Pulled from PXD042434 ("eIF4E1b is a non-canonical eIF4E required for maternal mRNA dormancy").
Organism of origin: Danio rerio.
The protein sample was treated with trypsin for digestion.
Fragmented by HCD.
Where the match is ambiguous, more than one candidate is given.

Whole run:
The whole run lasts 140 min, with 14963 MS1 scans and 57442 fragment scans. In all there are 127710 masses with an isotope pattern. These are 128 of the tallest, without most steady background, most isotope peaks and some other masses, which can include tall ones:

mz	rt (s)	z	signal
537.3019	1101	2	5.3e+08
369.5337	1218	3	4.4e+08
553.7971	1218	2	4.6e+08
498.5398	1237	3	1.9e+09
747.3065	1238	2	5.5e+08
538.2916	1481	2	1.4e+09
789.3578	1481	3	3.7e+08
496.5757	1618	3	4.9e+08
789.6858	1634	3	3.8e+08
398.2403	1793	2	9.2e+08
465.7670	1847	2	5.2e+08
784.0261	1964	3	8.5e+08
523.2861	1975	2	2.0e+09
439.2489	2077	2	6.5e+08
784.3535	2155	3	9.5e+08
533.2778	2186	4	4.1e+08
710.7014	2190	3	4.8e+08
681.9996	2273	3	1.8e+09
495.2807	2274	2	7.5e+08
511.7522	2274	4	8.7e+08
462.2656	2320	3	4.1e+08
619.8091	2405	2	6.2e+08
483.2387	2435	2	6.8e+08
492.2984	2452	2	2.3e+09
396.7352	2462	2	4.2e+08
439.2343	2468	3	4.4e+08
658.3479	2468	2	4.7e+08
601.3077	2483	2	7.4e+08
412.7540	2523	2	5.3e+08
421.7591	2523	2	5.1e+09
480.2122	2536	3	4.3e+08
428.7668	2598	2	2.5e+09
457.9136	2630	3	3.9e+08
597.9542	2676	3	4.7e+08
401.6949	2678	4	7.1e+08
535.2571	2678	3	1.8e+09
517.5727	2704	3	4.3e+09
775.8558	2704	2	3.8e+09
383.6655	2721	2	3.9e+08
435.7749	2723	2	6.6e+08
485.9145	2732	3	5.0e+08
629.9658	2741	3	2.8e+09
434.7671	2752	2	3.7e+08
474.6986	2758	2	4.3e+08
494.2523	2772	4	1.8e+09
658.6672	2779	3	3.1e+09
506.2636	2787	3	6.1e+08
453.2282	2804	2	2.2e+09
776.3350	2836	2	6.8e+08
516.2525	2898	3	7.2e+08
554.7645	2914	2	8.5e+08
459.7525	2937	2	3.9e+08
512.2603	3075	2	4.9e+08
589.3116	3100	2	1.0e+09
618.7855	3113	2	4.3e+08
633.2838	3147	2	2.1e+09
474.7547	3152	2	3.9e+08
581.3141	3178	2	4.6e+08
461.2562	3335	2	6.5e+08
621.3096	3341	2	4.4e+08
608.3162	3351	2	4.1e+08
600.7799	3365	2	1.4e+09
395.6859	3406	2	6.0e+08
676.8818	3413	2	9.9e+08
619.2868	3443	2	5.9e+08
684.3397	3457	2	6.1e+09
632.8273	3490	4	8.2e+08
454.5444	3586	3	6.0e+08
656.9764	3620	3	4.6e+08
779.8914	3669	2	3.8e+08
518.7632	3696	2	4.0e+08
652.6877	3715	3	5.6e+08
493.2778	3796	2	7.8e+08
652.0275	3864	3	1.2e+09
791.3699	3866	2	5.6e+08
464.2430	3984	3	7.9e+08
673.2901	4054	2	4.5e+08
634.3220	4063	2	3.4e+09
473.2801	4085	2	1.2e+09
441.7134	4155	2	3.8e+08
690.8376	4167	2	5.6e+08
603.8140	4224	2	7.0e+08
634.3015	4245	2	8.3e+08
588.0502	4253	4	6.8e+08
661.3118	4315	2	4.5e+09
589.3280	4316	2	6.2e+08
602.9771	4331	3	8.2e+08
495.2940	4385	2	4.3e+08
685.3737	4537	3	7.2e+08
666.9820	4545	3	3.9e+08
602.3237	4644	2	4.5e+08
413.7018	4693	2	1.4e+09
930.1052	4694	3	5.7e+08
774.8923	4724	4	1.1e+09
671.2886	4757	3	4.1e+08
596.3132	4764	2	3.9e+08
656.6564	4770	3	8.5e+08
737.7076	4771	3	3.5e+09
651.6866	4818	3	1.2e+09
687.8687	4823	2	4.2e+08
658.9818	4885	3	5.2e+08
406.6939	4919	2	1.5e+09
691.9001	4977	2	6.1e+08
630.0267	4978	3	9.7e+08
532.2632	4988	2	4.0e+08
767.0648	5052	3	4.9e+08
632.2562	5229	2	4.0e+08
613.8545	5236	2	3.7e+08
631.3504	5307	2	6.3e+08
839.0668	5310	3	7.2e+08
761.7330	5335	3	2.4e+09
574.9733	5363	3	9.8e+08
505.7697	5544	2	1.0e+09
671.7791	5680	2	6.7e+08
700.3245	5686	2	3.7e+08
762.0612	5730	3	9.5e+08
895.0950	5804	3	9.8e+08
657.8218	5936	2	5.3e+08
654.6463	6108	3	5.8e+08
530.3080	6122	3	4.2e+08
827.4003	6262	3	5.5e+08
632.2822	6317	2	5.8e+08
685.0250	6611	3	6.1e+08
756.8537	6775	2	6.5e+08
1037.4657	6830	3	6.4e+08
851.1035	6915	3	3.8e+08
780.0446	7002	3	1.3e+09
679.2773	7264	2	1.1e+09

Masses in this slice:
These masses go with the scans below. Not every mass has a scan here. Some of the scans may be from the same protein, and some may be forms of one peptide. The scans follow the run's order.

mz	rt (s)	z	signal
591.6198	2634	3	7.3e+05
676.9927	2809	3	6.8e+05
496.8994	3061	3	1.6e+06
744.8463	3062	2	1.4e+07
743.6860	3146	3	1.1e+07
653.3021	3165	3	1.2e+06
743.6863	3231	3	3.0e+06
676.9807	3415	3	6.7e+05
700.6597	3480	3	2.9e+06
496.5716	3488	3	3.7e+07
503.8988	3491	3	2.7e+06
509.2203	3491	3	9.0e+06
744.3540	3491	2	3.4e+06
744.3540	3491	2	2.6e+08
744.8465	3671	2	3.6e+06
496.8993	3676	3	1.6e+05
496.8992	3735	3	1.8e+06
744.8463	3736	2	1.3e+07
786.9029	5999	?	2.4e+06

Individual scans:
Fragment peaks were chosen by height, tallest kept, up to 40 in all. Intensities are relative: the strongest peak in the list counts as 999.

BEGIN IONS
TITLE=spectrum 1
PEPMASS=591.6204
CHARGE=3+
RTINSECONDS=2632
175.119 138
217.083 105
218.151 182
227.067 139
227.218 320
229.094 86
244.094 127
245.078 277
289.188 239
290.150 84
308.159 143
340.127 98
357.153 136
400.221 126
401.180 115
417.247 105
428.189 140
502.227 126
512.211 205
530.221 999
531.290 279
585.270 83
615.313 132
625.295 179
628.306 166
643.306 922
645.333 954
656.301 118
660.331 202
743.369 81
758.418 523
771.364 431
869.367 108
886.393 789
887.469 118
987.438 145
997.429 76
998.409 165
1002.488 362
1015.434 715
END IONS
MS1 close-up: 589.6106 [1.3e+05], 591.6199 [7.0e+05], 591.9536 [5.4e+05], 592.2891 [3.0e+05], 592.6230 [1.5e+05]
Proposed sequence: ERDELQDEINNQAAK [confident, 99%]
From: Myosin-9 isoform X1 (myh9b, A0AC58J082)
Peak labels:
| m/z | ion |
|---|---|
| 217.083 | int DE-28 |
| 218.151 | y2 |
| 227.067 | int DE-18 |
| 229.094 | int NN |
| 244.094 | int QD |
| 245.078 | int DE |
| 289.188 | y3 |
| 357.153 | int NNQ |
| 400.221 | y4-17 |
| 401.180 | b3 |
| 417.247 | y4 |
| 428.189 | int NNQA |
| 502.227 | a4 |
| 512.211 | b4-18 |
| 530.221 | b4 |
| 531.290 | y5 |
| 615.313 | a5 |
| 625.295 | b5-18 |
| 628.306 | y6-17 |
| 643.306 | b5 |
| 645.333 | y6 |
| 743.369 | a6 |
| 758.418 | y7 |
| 771.364 | b6 |
| 869.367 | b7-17 |
| 886.393 | b7 |
| 987.438 | a8 |
| 997.429 | b8-18 |
| 998.409 | b8-17 |
| 1002.488 | y9 |
| 1015.434 | b8 |

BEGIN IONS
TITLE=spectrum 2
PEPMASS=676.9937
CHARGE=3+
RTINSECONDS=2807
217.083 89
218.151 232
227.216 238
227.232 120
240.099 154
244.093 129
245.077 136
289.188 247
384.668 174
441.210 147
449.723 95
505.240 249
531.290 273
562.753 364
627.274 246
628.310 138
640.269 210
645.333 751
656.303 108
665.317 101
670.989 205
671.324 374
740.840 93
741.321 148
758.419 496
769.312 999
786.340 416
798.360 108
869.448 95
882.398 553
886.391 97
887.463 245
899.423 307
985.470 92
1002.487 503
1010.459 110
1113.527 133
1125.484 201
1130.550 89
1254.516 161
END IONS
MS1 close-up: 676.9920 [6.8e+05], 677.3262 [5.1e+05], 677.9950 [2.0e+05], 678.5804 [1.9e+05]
Compared with scan 1, this peptide measures about 256.12 Da heavier. Shared peaks include that scan's y2, y3, y5, y6, y7 and y9. Shifted by that mass: scan 1's b4 to 786.340 (b6 here), b5 to 899.423 (b7 here).
Proposed sequence: QQERDELQDEINNQAAK [confident, 99%]
From: Myosin-9 isoform X1 (myh9b, A0AC58J082)
Peak labels:
| m/z | ion |
|---|---|
| 217.083 | int DE-28 |
| 218.151 | y2 |
| 240.099 | b2-17 |
| 244.093 | int QD |
| 245.077 | int DE |
| 289.188 | y3 |
| 384.668 | b6-18^2+ |
| 441.210 | b7-18^2+ |
| 505.240 | b8-18^2+ |
| 531.290 | y5 |
| 562.753 | b9-18^2+ |
| 627.274 | b10-18^2+ |
| 628.310 | y6-17 |
| 640.269 | b5-17 |
| 645.333 | y6 |
| 670.989 | precursor-18^3+ |
| 671.324 | precursor-17^3+ |
| 740.840 | b12-18^2+ |
| 758.419 | y7 |
| 769.312 | b6-17 |
| 786.340 | b6 |
| 798.360 | b13-17^2+ |
| 869.448 | y8-18 |
| 882.398 | b7-17 |
| 887.463 | y8 |
| 899.423 | b7 |
| 985.470 | y9-17 |
| 1002.487 | y9 |
| 1010.459 | b8-17 |
| 1113.527 | y10-17 |
| 1125.484 | b9-17 |
| 1130.550 | y10 |
| 1254.516 | b10-17 |

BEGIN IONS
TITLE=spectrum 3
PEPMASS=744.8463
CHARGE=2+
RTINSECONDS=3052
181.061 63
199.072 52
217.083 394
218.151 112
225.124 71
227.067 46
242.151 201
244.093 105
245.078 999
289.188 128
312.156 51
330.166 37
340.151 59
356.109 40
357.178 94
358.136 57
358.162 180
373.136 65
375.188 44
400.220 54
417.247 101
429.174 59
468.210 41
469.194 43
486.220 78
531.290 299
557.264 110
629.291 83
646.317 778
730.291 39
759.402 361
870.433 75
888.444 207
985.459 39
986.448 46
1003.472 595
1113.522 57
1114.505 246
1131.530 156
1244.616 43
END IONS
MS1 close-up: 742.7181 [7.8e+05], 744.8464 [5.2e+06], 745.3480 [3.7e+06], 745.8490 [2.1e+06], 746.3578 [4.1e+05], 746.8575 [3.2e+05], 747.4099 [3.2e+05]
Compared with scan 1, this peptide measures about 284.16 Da lighter. Shared peaks include that scan's y2, y3, y4 and y5.
Proposed sequence: DELQDEIN[Deamidated]NQAAK [fairly confident, 95%]
From: Myosin-9 isoform X1 (myh9b, A0AC58J082)
Peak labels:
| m/z | ion |
|---|---|
| 217.083 | a2 |
| 218.151 | y2 |
| 227.067 | b2-18 |
| 242.151 | int LQ |
| 244.093 | int QD |
| 245.078 | b2 |
| 289.188 | y3 |
| 330.166 | a3 |
| 340.151 | b3-18 |
| 357.178 | int LQD |
| 358.136 | int N[Deamidated]NQ |
| 358.162 | b3 |
| 373.136 | int QDE |
| 400.220 | y4-17 |
| 417.247 | y4 |
| 429.174 | int N[Deamidated]NQA |
| 468.210 | b4-18 |
| 469.194 | b4-17 |
| 486.220 | b4 |
| 531.290 | y5 |
| 557.264 | y10-18^2+ |
| 629.291 | y6-17 |
| 646.317 | y6 |
| 730.291 | b6 |
| 759.402 | y7 |
| 870.433 | y8-18 |
| 888.444 | y8 |
| 985.459 | y9-18 |
| 986.448 | y9-17 |
| 1003.472 | y9 |
| 1113.522 | y10-18 |
| 1114.505 | y10-17 |
| 1131.530 | y10 |
| 1244.616 | y11 |

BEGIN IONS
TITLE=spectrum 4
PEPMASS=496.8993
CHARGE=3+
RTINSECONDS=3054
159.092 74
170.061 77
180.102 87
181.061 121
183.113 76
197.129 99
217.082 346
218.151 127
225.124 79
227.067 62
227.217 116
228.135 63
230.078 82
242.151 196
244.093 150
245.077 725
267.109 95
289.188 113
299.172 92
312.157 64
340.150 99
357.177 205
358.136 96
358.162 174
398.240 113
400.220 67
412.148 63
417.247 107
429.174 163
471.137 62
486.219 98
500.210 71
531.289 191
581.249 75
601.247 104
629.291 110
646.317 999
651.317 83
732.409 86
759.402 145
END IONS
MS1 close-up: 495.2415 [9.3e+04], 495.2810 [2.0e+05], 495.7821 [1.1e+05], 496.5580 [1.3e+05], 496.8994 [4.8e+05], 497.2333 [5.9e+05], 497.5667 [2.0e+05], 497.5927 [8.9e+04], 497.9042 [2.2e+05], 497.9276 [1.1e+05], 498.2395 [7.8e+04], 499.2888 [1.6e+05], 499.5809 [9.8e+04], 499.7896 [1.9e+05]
Same neutral mass as scan 3, in a different charge state and at about the same time. The peaks in common include scan 3's b3, b4, y2, y3, y4, y5, y6 and y7.
Proposed sequence: DELQDEIN[Deamidated]NQAAK [fairly confident, 95%]
From: Myosin-9 isoform X1 (myh9b, A0AC58J082)
Peak labels:
| m/z | ion |
|---|---|
| 217.082 | a2 |
| 218.151 | y2 |
| 227.067 | b2-18 |
| 230.078 | int N[Deamidated]N |
| 242.151 | int LQ |
| 244.093 | int QD |
| 245.077 | b2 |
| 289.188 | y3 |
| 340.150 | b3-18 |
| 357.177 | int LQD |
| 358.136 | int N[Deamidated]NQ |
| 358.162 | b3 |
| 400.220 | y4-17 |
| 417.247 | y4 |
| 429.174 | int N[Deamidated]NQA |
| 486.219 | b4 |
| 531.289 | y5 |
| 601.247 | b5 |
| 629.291 | y6-17 |
| 646.317 | y6 |
| 759.402 | y7 |

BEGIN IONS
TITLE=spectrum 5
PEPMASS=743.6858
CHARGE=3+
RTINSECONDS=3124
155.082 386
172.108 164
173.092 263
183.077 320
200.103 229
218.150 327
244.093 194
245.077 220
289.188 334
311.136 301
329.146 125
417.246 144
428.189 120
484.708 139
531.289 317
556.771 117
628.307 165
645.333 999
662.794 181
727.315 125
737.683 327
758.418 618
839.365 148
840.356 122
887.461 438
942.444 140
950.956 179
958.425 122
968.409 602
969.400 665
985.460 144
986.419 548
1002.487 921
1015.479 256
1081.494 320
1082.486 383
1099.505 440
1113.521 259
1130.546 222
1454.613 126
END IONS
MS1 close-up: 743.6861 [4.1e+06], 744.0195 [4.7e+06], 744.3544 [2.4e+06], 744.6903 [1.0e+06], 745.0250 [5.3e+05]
Compared with scan 3, this peptide measures about 740.36 Da heavier. The peaks in common include that scan's y2, y3, y4 and y5.
Proposed sequence: QAQ[Deamidated]QERDELQDEINNQAAK [fairly confident, 95%]
From: Myosin-9 isoform X1 (myh9b, A0AC58J082)
Peak labels:
| m/z | ion |
|---|---|
| 172.108 | a2 |
| 183.077 | b2-17 |
| 200.103 | b2 |
| 218.150 | y2 |
| 244.093 | int QD |
| 245.077 | int DE |
| 289.188 | y3 |
| 311.136 | b3-18 |
| 329.146 | b3 |
| 417.246 | y4 |
| 428.189 | int NNQA |
| 484.708 | b8-18^2+ |
| 531.289 | y5 |
| 556.771 | y10-18^2+ |
| 628.307 | y6-17 |
| 645.333 | y6 |
| 662.794 | b11-18^2+ |
| 727.315 | b12-18^2+ |
| 737.683 | precursor-18^3+ |
| 758.418 | y7 |
| 839.365 | b7-18 |
| 840.356 | b7-17 |
| 887.461 | y8 |
| 942.444 | y16-17^2+ |
| 950.956 | y16^2+ |
| 958.425 | a8 |
| 968.409 | b8-18 |
| 969.400 | b8-17 |
| 985.460 | y9-17 |
| 986.419 | b8 |
| 1002.487 | y9 |
| 1015.479 | y17^2+ |
| 1081.494 | b9-18 |
| 1082.486 | b9-17 |
| 1099.505 | b9 |
| 1113.521 | y10-17 |
| 1130.546 | y10 |
| 1454.613 | b12-17 |

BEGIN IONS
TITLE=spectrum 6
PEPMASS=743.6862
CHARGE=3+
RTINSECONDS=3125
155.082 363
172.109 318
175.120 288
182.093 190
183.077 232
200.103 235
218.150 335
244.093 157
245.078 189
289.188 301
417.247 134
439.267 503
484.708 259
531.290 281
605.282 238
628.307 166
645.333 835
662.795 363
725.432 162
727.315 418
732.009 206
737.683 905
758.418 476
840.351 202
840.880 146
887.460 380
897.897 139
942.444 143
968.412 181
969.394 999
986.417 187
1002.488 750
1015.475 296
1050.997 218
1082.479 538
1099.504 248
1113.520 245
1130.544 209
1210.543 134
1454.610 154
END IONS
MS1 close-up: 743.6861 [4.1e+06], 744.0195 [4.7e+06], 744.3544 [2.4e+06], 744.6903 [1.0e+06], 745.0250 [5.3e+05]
Same precursor as scan 5 and at about the same time. Shared peaks include scan 5's y4, y5, y6, y7, y8, y9, y10 and y17^2+.
Proposed sequence: QAQ[Deamidated]QERDELQDEINNQAAK [tentative, 60%]; alternatively QAQQ[Deamidated]ERDELQDEINNQAAK [doubtful, 35%]
Same sequence; the site is what is uncertain.
From: Myosin-9 isoform X1 (myh9b, A0AC58J082)
Peak labels under the best match:
| m/z | ion |
|---|---|
| 172.109 | a2 |
| 182.093 | b2-18 |
| 183.077 | b2-17 |
| 200.103 | b2 |
| 218.150 | y2 |
| 244.093 | int QD |
| 245.078 | int DE |
| 289.188 | y3 |
| 417.247 | y4 |
| 484.708 | b8-18^2+ |
| 531.290 | y5 |
| 605.282 | b10-18^2+ |
| 628.307 | y6-17 |
| 645.333 | y6 |
| 662.795 | b11-18^2+ |
| 727.315 | b12-18^2+ |
| 737.683 | precursor-18^3+ |
| 758.418 | y7 |
| 840.351 | b7-17 |
| 840.880 | b14-18^2+ |
| 887.460 | y8 |
| 897.897 | b15-18^2+ |
| 942.444 | y16-17^2+ |
| 968.412 | b8-18 |
| 969.394 | b8-17 |
| 986.417 | b8 |
| 1002.488 | y9 |
| 1015.475 | y17^2+ |
| 1050.997 | y18^2+ |
| 1082.479 | b9-17 |
| 1099.504 | b9 |
| 1113.520 | y10-17 |
| 1130.544 | y10 |
| 1210.543 | b10-17 |
| 1454.610 | b12-17 |

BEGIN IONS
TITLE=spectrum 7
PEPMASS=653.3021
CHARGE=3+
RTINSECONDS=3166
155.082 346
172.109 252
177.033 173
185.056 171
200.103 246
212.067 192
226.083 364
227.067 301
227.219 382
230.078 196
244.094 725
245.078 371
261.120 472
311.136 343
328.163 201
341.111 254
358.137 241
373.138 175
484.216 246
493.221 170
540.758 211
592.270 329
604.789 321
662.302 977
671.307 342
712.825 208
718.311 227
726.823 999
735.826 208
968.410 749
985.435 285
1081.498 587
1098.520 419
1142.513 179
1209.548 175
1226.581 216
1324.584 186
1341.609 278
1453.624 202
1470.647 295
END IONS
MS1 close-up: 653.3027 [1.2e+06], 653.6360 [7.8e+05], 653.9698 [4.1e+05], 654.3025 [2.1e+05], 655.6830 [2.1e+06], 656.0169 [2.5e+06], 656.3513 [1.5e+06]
Proposed sequence: QAQQERDELQDEINNQ [confident, 99%]
From: Myosin-9 isoform X1 (myh9b, A0AC58J082)
Peak labels:
| m/z | ion |
|---|---|
| 172.109 | a2 |
| 200.103 | b2 |
| 227.067 | int DE-18 |
| 244.094 | y2-17 |
| 245.078 | int DE |
| 261.120 | y2 |
| 311.136 | b3-17 |
| 328.163 | b3 |
| 358.137 | y3-17 |
| 373.138 | int QDE |
| 484.216 | b8-18^2+ |
| 493.221 | b8^2+ |
| 540.758 | b9-18^2+ |
| 604.789 | b10-18^2+ |
| 662.302 | b11-18^2+ |
| 671.307 | b11^2+ |
| 726.823 | b12-18^2+ |
| 735.826 | b12^2+ |
| 968.410 | b8-17 |
| 985.435 | b8 |
| 1081.498 | b9-17 |
| 1098.520 | b9 |
| 1209.548 | b10-17 |
| 1226.581 | b10 |
| 1324.584 | b11-17 |
| 1341.609 | b11 |
| 1453.624 | b12-17 |
| 1470.647 | b12 |

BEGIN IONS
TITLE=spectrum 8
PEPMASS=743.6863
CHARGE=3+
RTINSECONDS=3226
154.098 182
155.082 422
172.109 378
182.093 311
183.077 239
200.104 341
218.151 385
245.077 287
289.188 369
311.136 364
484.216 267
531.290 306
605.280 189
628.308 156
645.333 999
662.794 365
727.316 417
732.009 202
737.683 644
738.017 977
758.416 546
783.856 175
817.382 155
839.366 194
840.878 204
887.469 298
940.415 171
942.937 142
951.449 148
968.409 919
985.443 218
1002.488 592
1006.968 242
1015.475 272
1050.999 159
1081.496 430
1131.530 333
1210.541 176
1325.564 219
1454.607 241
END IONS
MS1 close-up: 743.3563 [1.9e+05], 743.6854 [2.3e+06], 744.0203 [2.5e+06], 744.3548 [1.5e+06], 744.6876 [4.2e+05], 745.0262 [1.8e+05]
The same precursor as scan 5, but 2 min later. A modification may sit on another residue here, which would move the fragments between the two sites. The peaks in common include scan 5's b2, y2, y3, y5, y6, y7, y9 and y17^2+.
Proposed sequence: QAQQERDELQ[Deamidated]DEINNQAAK [confident, 98%]
From: Myosin-9 isoform X1 (myh9b, A0AC58J082)
Peak labels:
| m/z | ion |
|---|---|
| 172.109 | a2 |
| 182.093 | b2-18 |
| 183.077 | b2-17 |
| 200.104 | b2 |
| 218.151 | y2 |
| 245.077 | int DE |
| 289.188 | y3 |
| 311.136 | b3-17 |
| 484.216 | b8-18^2+ |
| 531.290 | y5 |
| 605.280 | b10-18^2+ |
| 628.308 | y6-17 |
| 645.333 | y6 |
| 662.794 | b11-18^2+ |
| 727.316 | b12-18^2+ |
| 737.683 | precursor-18^3+ |
| 738.017 | precursor-17^3+ |
| 758.416 | y7 |
| 783.856 | b13-18^2+ |
| 839.366 | b7-17 |
| 840.878 | b14-18^2+ |
| 942.937 | y16-17^2+ |
| 951.449 | y16^2+ |
| 968.409 | b8-17 |
| 985.443 | b8 |
| 1002.488 | y9 |
| 1006.968 | y17-17^2+ |
| 1015.475 | y17^2+ |
| 1050.999 | y18^2+ |
| 1081.496 | b9-17 |
| 1131.530 | y10 |
| 1210.541 | b10-17 |
| 1325.564 | b11-17 |
| 1454.607 | b12-17 |

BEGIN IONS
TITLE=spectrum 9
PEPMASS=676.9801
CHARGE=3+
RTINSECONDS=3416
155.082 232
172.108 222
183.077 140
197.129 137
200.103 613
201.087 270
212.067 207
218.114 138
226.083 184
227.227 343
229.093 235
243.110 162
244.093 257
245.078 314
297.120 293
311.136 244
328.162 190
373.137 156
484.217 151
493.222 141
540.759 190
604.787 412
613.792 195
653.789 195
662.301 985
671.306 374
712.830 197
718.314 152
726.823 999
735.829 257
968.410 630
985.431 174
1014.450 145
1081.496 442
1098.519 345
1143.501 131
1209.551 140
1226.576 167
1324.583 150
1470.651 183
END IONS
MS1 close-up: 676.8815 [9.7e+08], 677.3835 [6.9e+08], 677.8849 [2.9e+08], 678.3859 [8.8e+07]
Relative to scan 7, this peptide measures about 71.03 Da heavier. The peaks in common include that scan's b3, b8, b8^2+, b9, b10, b11^2+, b12 and b12^2+.
Proposed sequence: QAQQERDELQDEINNQA [confident, 99%]
From: Myosin-9 isoform X1 (myh9b, A0AC58J082)
Peak labels:
| m/z | ion |
|---|---|
| 172.108 | a2 |
| 183.077 | b2-17 |
| 200.103 | b2 |
| 201.087 | y2-17 |
| 218.114 | y2 |
| 229.093 | int NN |
| 243.110 | int NQ |
| 244.093 | int QD |
| 245.078 | int DE |
| 311.136 | b3-17 |
| 328.162 | b3 |
| 373.137 | int QDE |
| 484.217 | b8-18^2+ |
| 493.222 | b8^2+ |
| 540.759 | b9-18^2+ |
| 604.787 | b10-18^2+ |
| 613.792 | b10^2+ |
| 662.301 | b11-18^2+ |
| 671.306 | b11^2+ |
| 726.823 | b12-18^2+ |
| 735.829 | b12^2+ |
| 968.410 | b8-17 |
| 985.431 | b8 |
| 1081.496 | b9-17 |
| 1098.519 | b9 |
| 1209.551 | b10-17 |
| 1226.576 | b10 |
| 1324.583 | b11-17 |
| 1470.651 | b12 |

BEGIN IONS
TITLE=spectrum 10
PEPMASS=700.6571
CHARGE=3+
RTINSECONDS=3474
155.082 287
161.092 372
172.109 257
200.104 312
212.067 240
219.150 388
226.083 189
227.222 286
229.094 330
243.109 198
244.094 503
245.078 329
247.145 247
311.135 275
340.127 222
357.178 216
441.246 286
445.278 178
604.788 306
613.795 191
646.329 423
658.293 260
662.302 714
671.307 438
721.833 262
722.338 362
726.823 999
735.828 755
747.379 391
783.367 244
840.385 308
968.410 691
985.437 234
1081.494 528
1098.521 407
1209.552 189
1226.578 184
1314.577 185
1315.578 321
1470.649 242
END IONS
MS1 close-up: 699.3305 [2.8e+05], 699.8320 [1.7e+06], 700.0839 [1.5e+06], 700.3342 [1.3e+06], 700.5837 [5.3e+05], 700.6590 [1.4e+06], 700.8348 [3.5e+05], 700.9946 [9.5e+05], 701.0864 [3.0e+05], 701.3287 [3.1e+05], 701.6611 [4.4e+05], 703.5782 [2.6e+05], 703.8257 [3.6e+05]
Against scan 9, this peptide measures about 71.03 Da heavier. The peaks in common include scan 9's b2, b8, b9, b10, b10^2+, b11^2+, b12 and b12^2+.
Proposed sequence: QAQQERDELQDEINNQAA [fairly confident, 90%]
From: Myosin-9 isoform X1 (myh9b, A0AC58J082)
Peak labels:
| m/z | ion |
|---|---|
| 161.092 | y2 |
| 172.109 | a2 |
| 200.104 | b2 |
| 229.094 | int NN |
| 243.109 | int NQ |
| 244.094 | int QD |
| 245.078 | int DE |
| 311.135 | b3-17 |
| 357.178 | int LQD |
| 604.788 | b10-18^2+ |
| 613.795 | b10^2+ |
| 662.302 | b11-18^2+ |
| 671.307 | b11^2+ |
| 726.823 | b12-18^2+ |
| 735.828 | b12^2+ |
| 783.367 | b13-18^2+ |
| 840.385 | b14-18^2+ |
| 968.410 | b8-17 |
| 985.437 | b8 |
| 1081.494 | b9-17 |
| 1098.521 | b9 |
| 1209.552 | b10-17 |
| 1226.578 | b10 |
| 1470.649 | b12 |

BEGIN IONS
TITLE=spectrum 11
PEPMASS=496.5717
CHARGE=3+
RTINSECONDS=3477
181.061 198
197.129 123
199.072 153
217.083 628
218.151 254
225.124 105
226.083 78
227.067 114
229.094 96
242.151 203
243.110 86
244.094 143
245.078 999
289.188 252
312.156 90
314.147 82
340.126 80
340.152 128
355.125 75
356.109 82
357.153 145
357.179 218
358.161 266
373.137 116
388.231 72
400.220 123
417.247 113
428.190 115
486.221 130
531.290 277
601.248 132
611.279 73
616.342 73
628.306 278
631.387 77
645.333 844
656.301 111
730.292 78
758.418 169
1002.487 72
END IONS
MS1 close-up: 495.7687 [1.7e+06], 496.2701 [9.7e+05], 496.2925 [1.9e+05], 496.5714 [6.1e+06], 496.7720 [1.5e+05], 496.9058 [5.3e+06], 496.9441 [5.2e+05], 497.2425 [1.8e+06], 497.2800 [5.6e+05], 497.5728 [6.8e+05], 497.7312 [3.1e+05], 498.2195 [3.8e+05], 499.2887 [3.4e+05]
Relative to scan 4, the neutral mass is about 0.98 Da lighter. Recurring here: scan 4's b2, b3, b4, b5, y2, y3, y4 and y5. Moved by the same mass: that scan's y6 to 645.333, y7 to 758.418.
Proposed sequence: DELQDEINNQAAK [confident, 99%]
From: Myosin-9 isoform X1 (myh9b, A0AC58J082)
Peak labels:
| m/z | ion |
|---|---|
| 217.083 | a2 |
| 218.151 | y2 |
| 227.067 | b2-18 |
| 229.094 | int NN |
| 242.151 | int LQ |
| 243.110 | int NQ |
| 244.094 | int QD |
| 245.078 | b2 |
| 289.188 | y3 |
| 314.147 | int NQA |
| 340.152 | b3-18 |
| 355.125 | int QDE-18 |
| 357.153 | int NNQ |
| 357.179 | int LQD |
| 358.161 | b3 |
| 373.137 | int QDE |
| 400.220 | y4-17 |
| 417.247 | y4 |
| 428.190 | int NNQA |
| 486.221 | b4 |
| 531.290 | y5 |
| 601.248 | b5 |
| 628.306 | y6-17 |
| 645.333 | y6 |
| 730.292 | b6 |
| 758.418 | y7 |
| 1002.487 | y9 |

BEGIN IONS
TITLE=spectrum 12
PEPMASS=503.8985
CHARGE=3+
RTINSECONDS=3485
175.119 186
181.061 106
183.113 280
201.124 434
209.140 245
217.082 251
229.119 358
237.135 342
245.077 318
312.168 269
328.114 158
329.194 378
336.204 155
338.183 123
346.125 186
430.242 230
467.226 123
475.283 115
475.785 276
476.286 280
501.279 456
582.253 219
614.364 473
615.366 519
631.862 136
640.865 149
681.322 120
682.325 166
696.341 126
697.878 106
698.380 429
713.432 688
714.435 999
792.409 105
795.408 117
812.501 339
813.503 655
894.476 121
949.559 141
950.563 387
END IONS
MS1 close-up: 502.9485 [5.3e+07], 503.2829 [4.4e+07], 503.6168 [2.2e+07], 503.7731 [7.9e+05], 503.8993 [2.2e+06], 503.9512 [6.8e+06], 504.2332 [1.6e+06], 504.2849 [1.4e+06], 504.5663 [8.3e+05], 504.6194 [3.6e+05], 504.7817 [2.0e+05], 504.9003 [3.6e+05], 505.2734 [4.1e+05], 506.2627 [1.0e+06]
Proposed sequence: MAIHVFDNDEYR [tentative, 45%]
Peak labels:
| m/z | ion |
|---|---|
| 175.119 | y1 |
| 338.183 | y2 |
| 467.226 | y3 |
| 582.253 | y4 |
| 681.322 | y11-17^2+ |

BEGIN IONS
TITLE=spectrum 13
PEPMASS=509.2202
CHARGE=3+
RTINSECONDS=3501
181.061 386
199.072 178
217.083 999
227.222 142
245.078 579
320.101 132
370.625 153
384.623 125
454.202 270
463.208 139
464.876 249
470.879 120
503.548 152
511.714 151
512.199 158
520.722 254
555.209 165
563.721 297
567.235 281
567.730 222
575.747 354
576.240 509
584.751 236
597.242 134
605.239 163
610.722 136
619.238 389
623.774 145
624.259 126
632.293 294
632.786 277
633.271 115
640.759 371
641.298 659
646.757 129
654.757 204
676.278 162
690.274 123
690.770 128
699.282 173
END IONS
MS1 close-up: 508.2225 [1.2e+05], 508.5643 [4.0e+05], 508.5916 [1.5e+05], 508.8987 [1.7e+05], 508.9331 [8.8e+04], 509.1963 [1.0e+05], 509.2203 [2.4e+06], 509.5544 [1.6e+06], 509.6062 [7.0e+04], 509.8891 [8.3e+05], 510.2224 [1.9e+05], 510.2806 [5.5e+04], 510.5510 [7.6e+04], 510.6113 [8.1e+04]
Proposed sequence: no peptide assigned

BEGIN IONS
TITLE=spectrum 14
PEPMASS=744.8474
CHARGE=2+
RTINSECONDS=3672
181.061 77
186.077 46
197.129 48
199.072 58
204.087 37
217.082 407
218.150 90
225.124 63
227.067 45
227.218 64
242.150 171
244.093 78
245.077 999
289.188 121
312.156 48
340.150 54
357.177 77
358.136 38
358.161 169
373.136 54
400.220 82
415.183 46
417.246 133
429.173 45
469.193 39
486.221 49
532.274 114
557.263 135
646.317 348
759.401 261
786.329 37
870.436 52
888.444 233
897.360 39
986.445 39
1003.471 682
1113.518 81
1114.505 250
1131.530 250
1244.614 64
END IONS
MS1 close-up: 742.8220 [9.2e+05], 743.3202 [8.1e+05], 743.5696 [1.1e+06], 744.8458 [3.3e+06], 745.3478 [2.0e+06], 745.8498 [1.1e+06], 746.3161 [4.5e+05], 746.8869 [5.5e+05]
The same precursor as scan 3, but 10 min later. A modification may sit on another residue here, which would move the fragments between the two sites. The peaks in common include scan 3's y3, y4, y6, y7, y8, y9, y10 and y11.
Proposed sequence: DELQDEINN[Deamidated]QAAK [fairly confident, 95%]
From: Myosin-9 isoform X1 (myh9b, A0AC58J082)
Peak labels:
| m/z | ion |
|---|---|
| 217.082 | a2 |
| 218.150 | y2 |
| 227.067 | b2-18 |
| 242.150 | int LQ |
| 244.093 | int QD |
| 245.077 | b2 |
| 289.188 | y3 |
| 340.150 | b3-18 |
| 357.177 | int LQD |
| 358.136 | int NN[Deamidated]Q |
| 358.161 | b3 |
| 373.136 | int QDE |
| 400.220 | y4-17 |
| 417.246 | y4 |
| 429.173 | int NN[Deamidated]QA |
| 469.193 | b4-17 |
| 486.221 | b4 |
| 532.274 | y5 |
| 557.263 | y10-18^2+ |
| 646.317 | y6 |
| 759.401 | y7 |
| 870.436 | y8-18 |
| 888.444 | y8 |
| 986.445 | y9-17 |
| 1003.471 | y9 |
| 1113.518 | y10-18 |
| 1114.505 | y10-17 |
| 1131.530 | y10 |
| 1244.614 | y11 |

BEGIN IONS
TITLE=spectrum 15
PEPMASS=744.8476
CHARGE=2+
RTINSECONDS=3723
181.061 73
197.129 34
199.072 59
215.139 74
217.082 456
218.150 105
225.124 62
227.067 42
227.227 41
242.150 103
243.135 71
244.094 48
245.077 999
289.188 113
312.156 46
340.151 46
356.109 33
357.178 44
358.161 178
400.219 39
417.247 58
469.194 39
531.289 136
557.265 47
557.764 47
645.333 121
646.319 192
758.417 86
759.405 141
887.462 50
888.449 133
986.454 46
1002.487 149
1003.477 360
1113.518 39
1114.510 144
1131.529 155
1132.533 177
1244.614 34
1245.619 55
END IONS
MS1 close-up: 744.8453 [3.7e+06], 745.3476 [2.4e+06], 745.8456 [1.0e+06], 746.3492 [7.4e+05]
Same precursor as scan 14. A modification may sit on another residue here, which would move the fragments between the two sites. Shared peaks include that scan's y3, y4, y6, y7, y8, y9, y10 and y11.
Proposed sequence: DELQDEIN[Deamidated]NQAAK [leaning, 80%]; alternatively DELQ[Deamidated]DEINNQAAK [doubtful, 10%]
Same sequence; the site is what is uncertain.
From: Myosin-9 isoform X1 (myh9b, A0AC58J082)
Peak labels under the best match:
| m/z | ion |
|---|---|
| 215.139 | int EL-28 |
| 217.082 | a2 |
| 218.150 | y2 |
| 225.124 | int EL-18 |
| 227.067 | b2-18 |
| 242.150 | int LQ |
| 243.135 | int EL |
| 244.094 | int QD |
| 245.077 | b2 |
| 289.188 | y3 |
| 340.151 | b3-18 |
| 357.178 | int LQD |
| 358.161 | b3 |
| 400.219 | y4-17 |
| 417.247 | y4 |
| 469.194 | b4-17 |
| 531.289 | y5 |
| 557.265 | y10-18^2+ |
| 557.764 | y10-18^2+ iso1 |
| 646.319 | y6 |
| 759.405 | y7 |
| 888.449 | y8 |
| 986.454 | y9-17 |
| 1003.477 | y9 |
| 1113.518 | y10-18 |
| 1114.510 | y10-17 |
| 1131.529 | y10 |
| 1132.533 | y10 iso1 |
| 1244.614 | y11 |

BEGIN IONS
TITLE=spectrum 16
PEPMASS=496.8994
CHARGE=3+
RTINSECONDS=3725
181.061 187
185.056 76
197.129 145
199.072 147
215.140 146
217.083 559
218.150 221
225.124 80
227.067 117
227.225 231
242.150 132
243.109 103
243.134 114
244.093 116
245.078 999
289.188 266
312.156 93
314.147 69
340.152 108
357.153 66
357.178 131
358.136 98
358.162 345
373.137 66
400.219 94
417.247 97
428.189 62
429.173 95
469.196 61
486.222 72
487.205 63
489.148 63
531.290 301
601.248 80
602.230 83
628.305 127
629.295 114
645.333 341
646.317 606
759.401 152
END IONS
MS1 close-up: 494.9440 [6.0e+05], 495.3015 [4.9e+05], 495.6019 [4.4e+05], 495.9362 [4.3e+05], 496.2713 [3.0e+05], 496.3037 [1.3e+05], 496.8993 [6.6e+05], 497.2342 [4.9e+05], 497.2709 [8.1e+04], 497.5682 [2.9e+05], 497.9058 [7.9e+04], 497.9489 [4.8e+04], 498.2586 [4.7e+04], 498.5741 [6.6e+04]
Same precursor as scan 4, but 11 min later. Shared peaks include that scan's b4, b5, y2, y3, y4, y5, y6 and y7.
Proposed sequence: DELQDEIN[Deamidated]NQAAK [fairly confident, 95%]
From: Myosin-9 isoform X1 (myh9b, A0AC58J082)
Peak labels:
| m/z | ion |
|---|---|
| 215.140 | int EL-28 |
| 217.083 | a2 |
| 218.150 | y2 |
| 225.124 | int EL-18 |
| 227.067 | b2-18 |
| 242.150 | int LQ |
| 243.109 | int NQ |
| 243.134 | int EL |
| 244.093 | int QD |
| 245.078 | b2 |
| 289.188 | y3 |
| 314.147 | int NQA |
| 340.152 | b3-18 |
| 357.178 | int LQD |
| 358.136 | int N[Deamidated]NQ |
| 358.162 | b3 |
| 373.137 | int QDE |
| 400.219 | y4-17 |
| 417.247 | y4 |
| 429.173 | int N[Deamidated]NQA |
| 469.196 | b4-17 |
| 486.222 | b4 |
| 531.290 | y5 |
| 601.248 | b5 |
| 629.295 | y6-17 |
| 646.317 | y6 |
| 759.401 | y7 |

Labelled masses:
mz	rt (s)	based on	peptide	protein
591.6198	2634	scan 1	ERDELQDEINNQAAK	myh9b
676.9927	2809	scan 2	QQERDELQDEINNQAAK	myh9b
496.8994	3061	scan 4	DELQDEIN[Deamidated]NQAAK	myh9b
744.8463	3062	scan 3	DELQDEIN[Deamidated]NQAAK	myh9b
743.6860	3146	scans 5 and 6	QAQ[Deamidated]QERDELQDEINNQAAK	myh9b
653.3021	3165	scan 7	QAQQERDELQDEINNQ	myh9b
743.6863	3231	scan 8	QAQQERDELQ[Deamidated]DEINNQAAK	myh9b
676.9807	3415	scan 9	QAQQERDELQDEINNQA	myh9b
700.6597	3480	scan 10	QAQQERDELQDEINNQAA	myh9b
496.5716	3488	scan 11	DELQDEINNQAAK	myh9b
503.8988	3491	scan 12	MAIHVFDNDEYR (only a guess)	-
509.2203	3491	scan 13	not assigned	-
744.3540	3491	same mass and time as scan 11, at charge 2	DELQDEINNQAAK	myh9b
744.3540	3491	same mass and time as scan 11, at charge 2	DELQDEINNQAAK	myh9b
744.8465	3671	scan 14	DELQDEINN[Deamidated]QAAK	myh9b
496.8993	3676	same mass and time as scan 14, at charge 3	DELQDEINN[Deamidated]QAAK	myh9b
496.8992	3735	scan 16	DELQDEIN[Deamidated]NQAAK	myh9b
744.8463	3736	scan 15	DELQDEIN[Deamidated]NQAAK (site uncertain)	myh9b
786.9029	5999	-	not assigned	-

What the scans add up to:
- Scans 1, 2, 3, 4, 5, 6, 7, 8, 9, 10, 11, 14, 15 and 16: 7 peptides of Myosin-9 isoform X1 (myh9b, A0AC58J082). These scans cover residues 1701-1719 of its 1960 residues.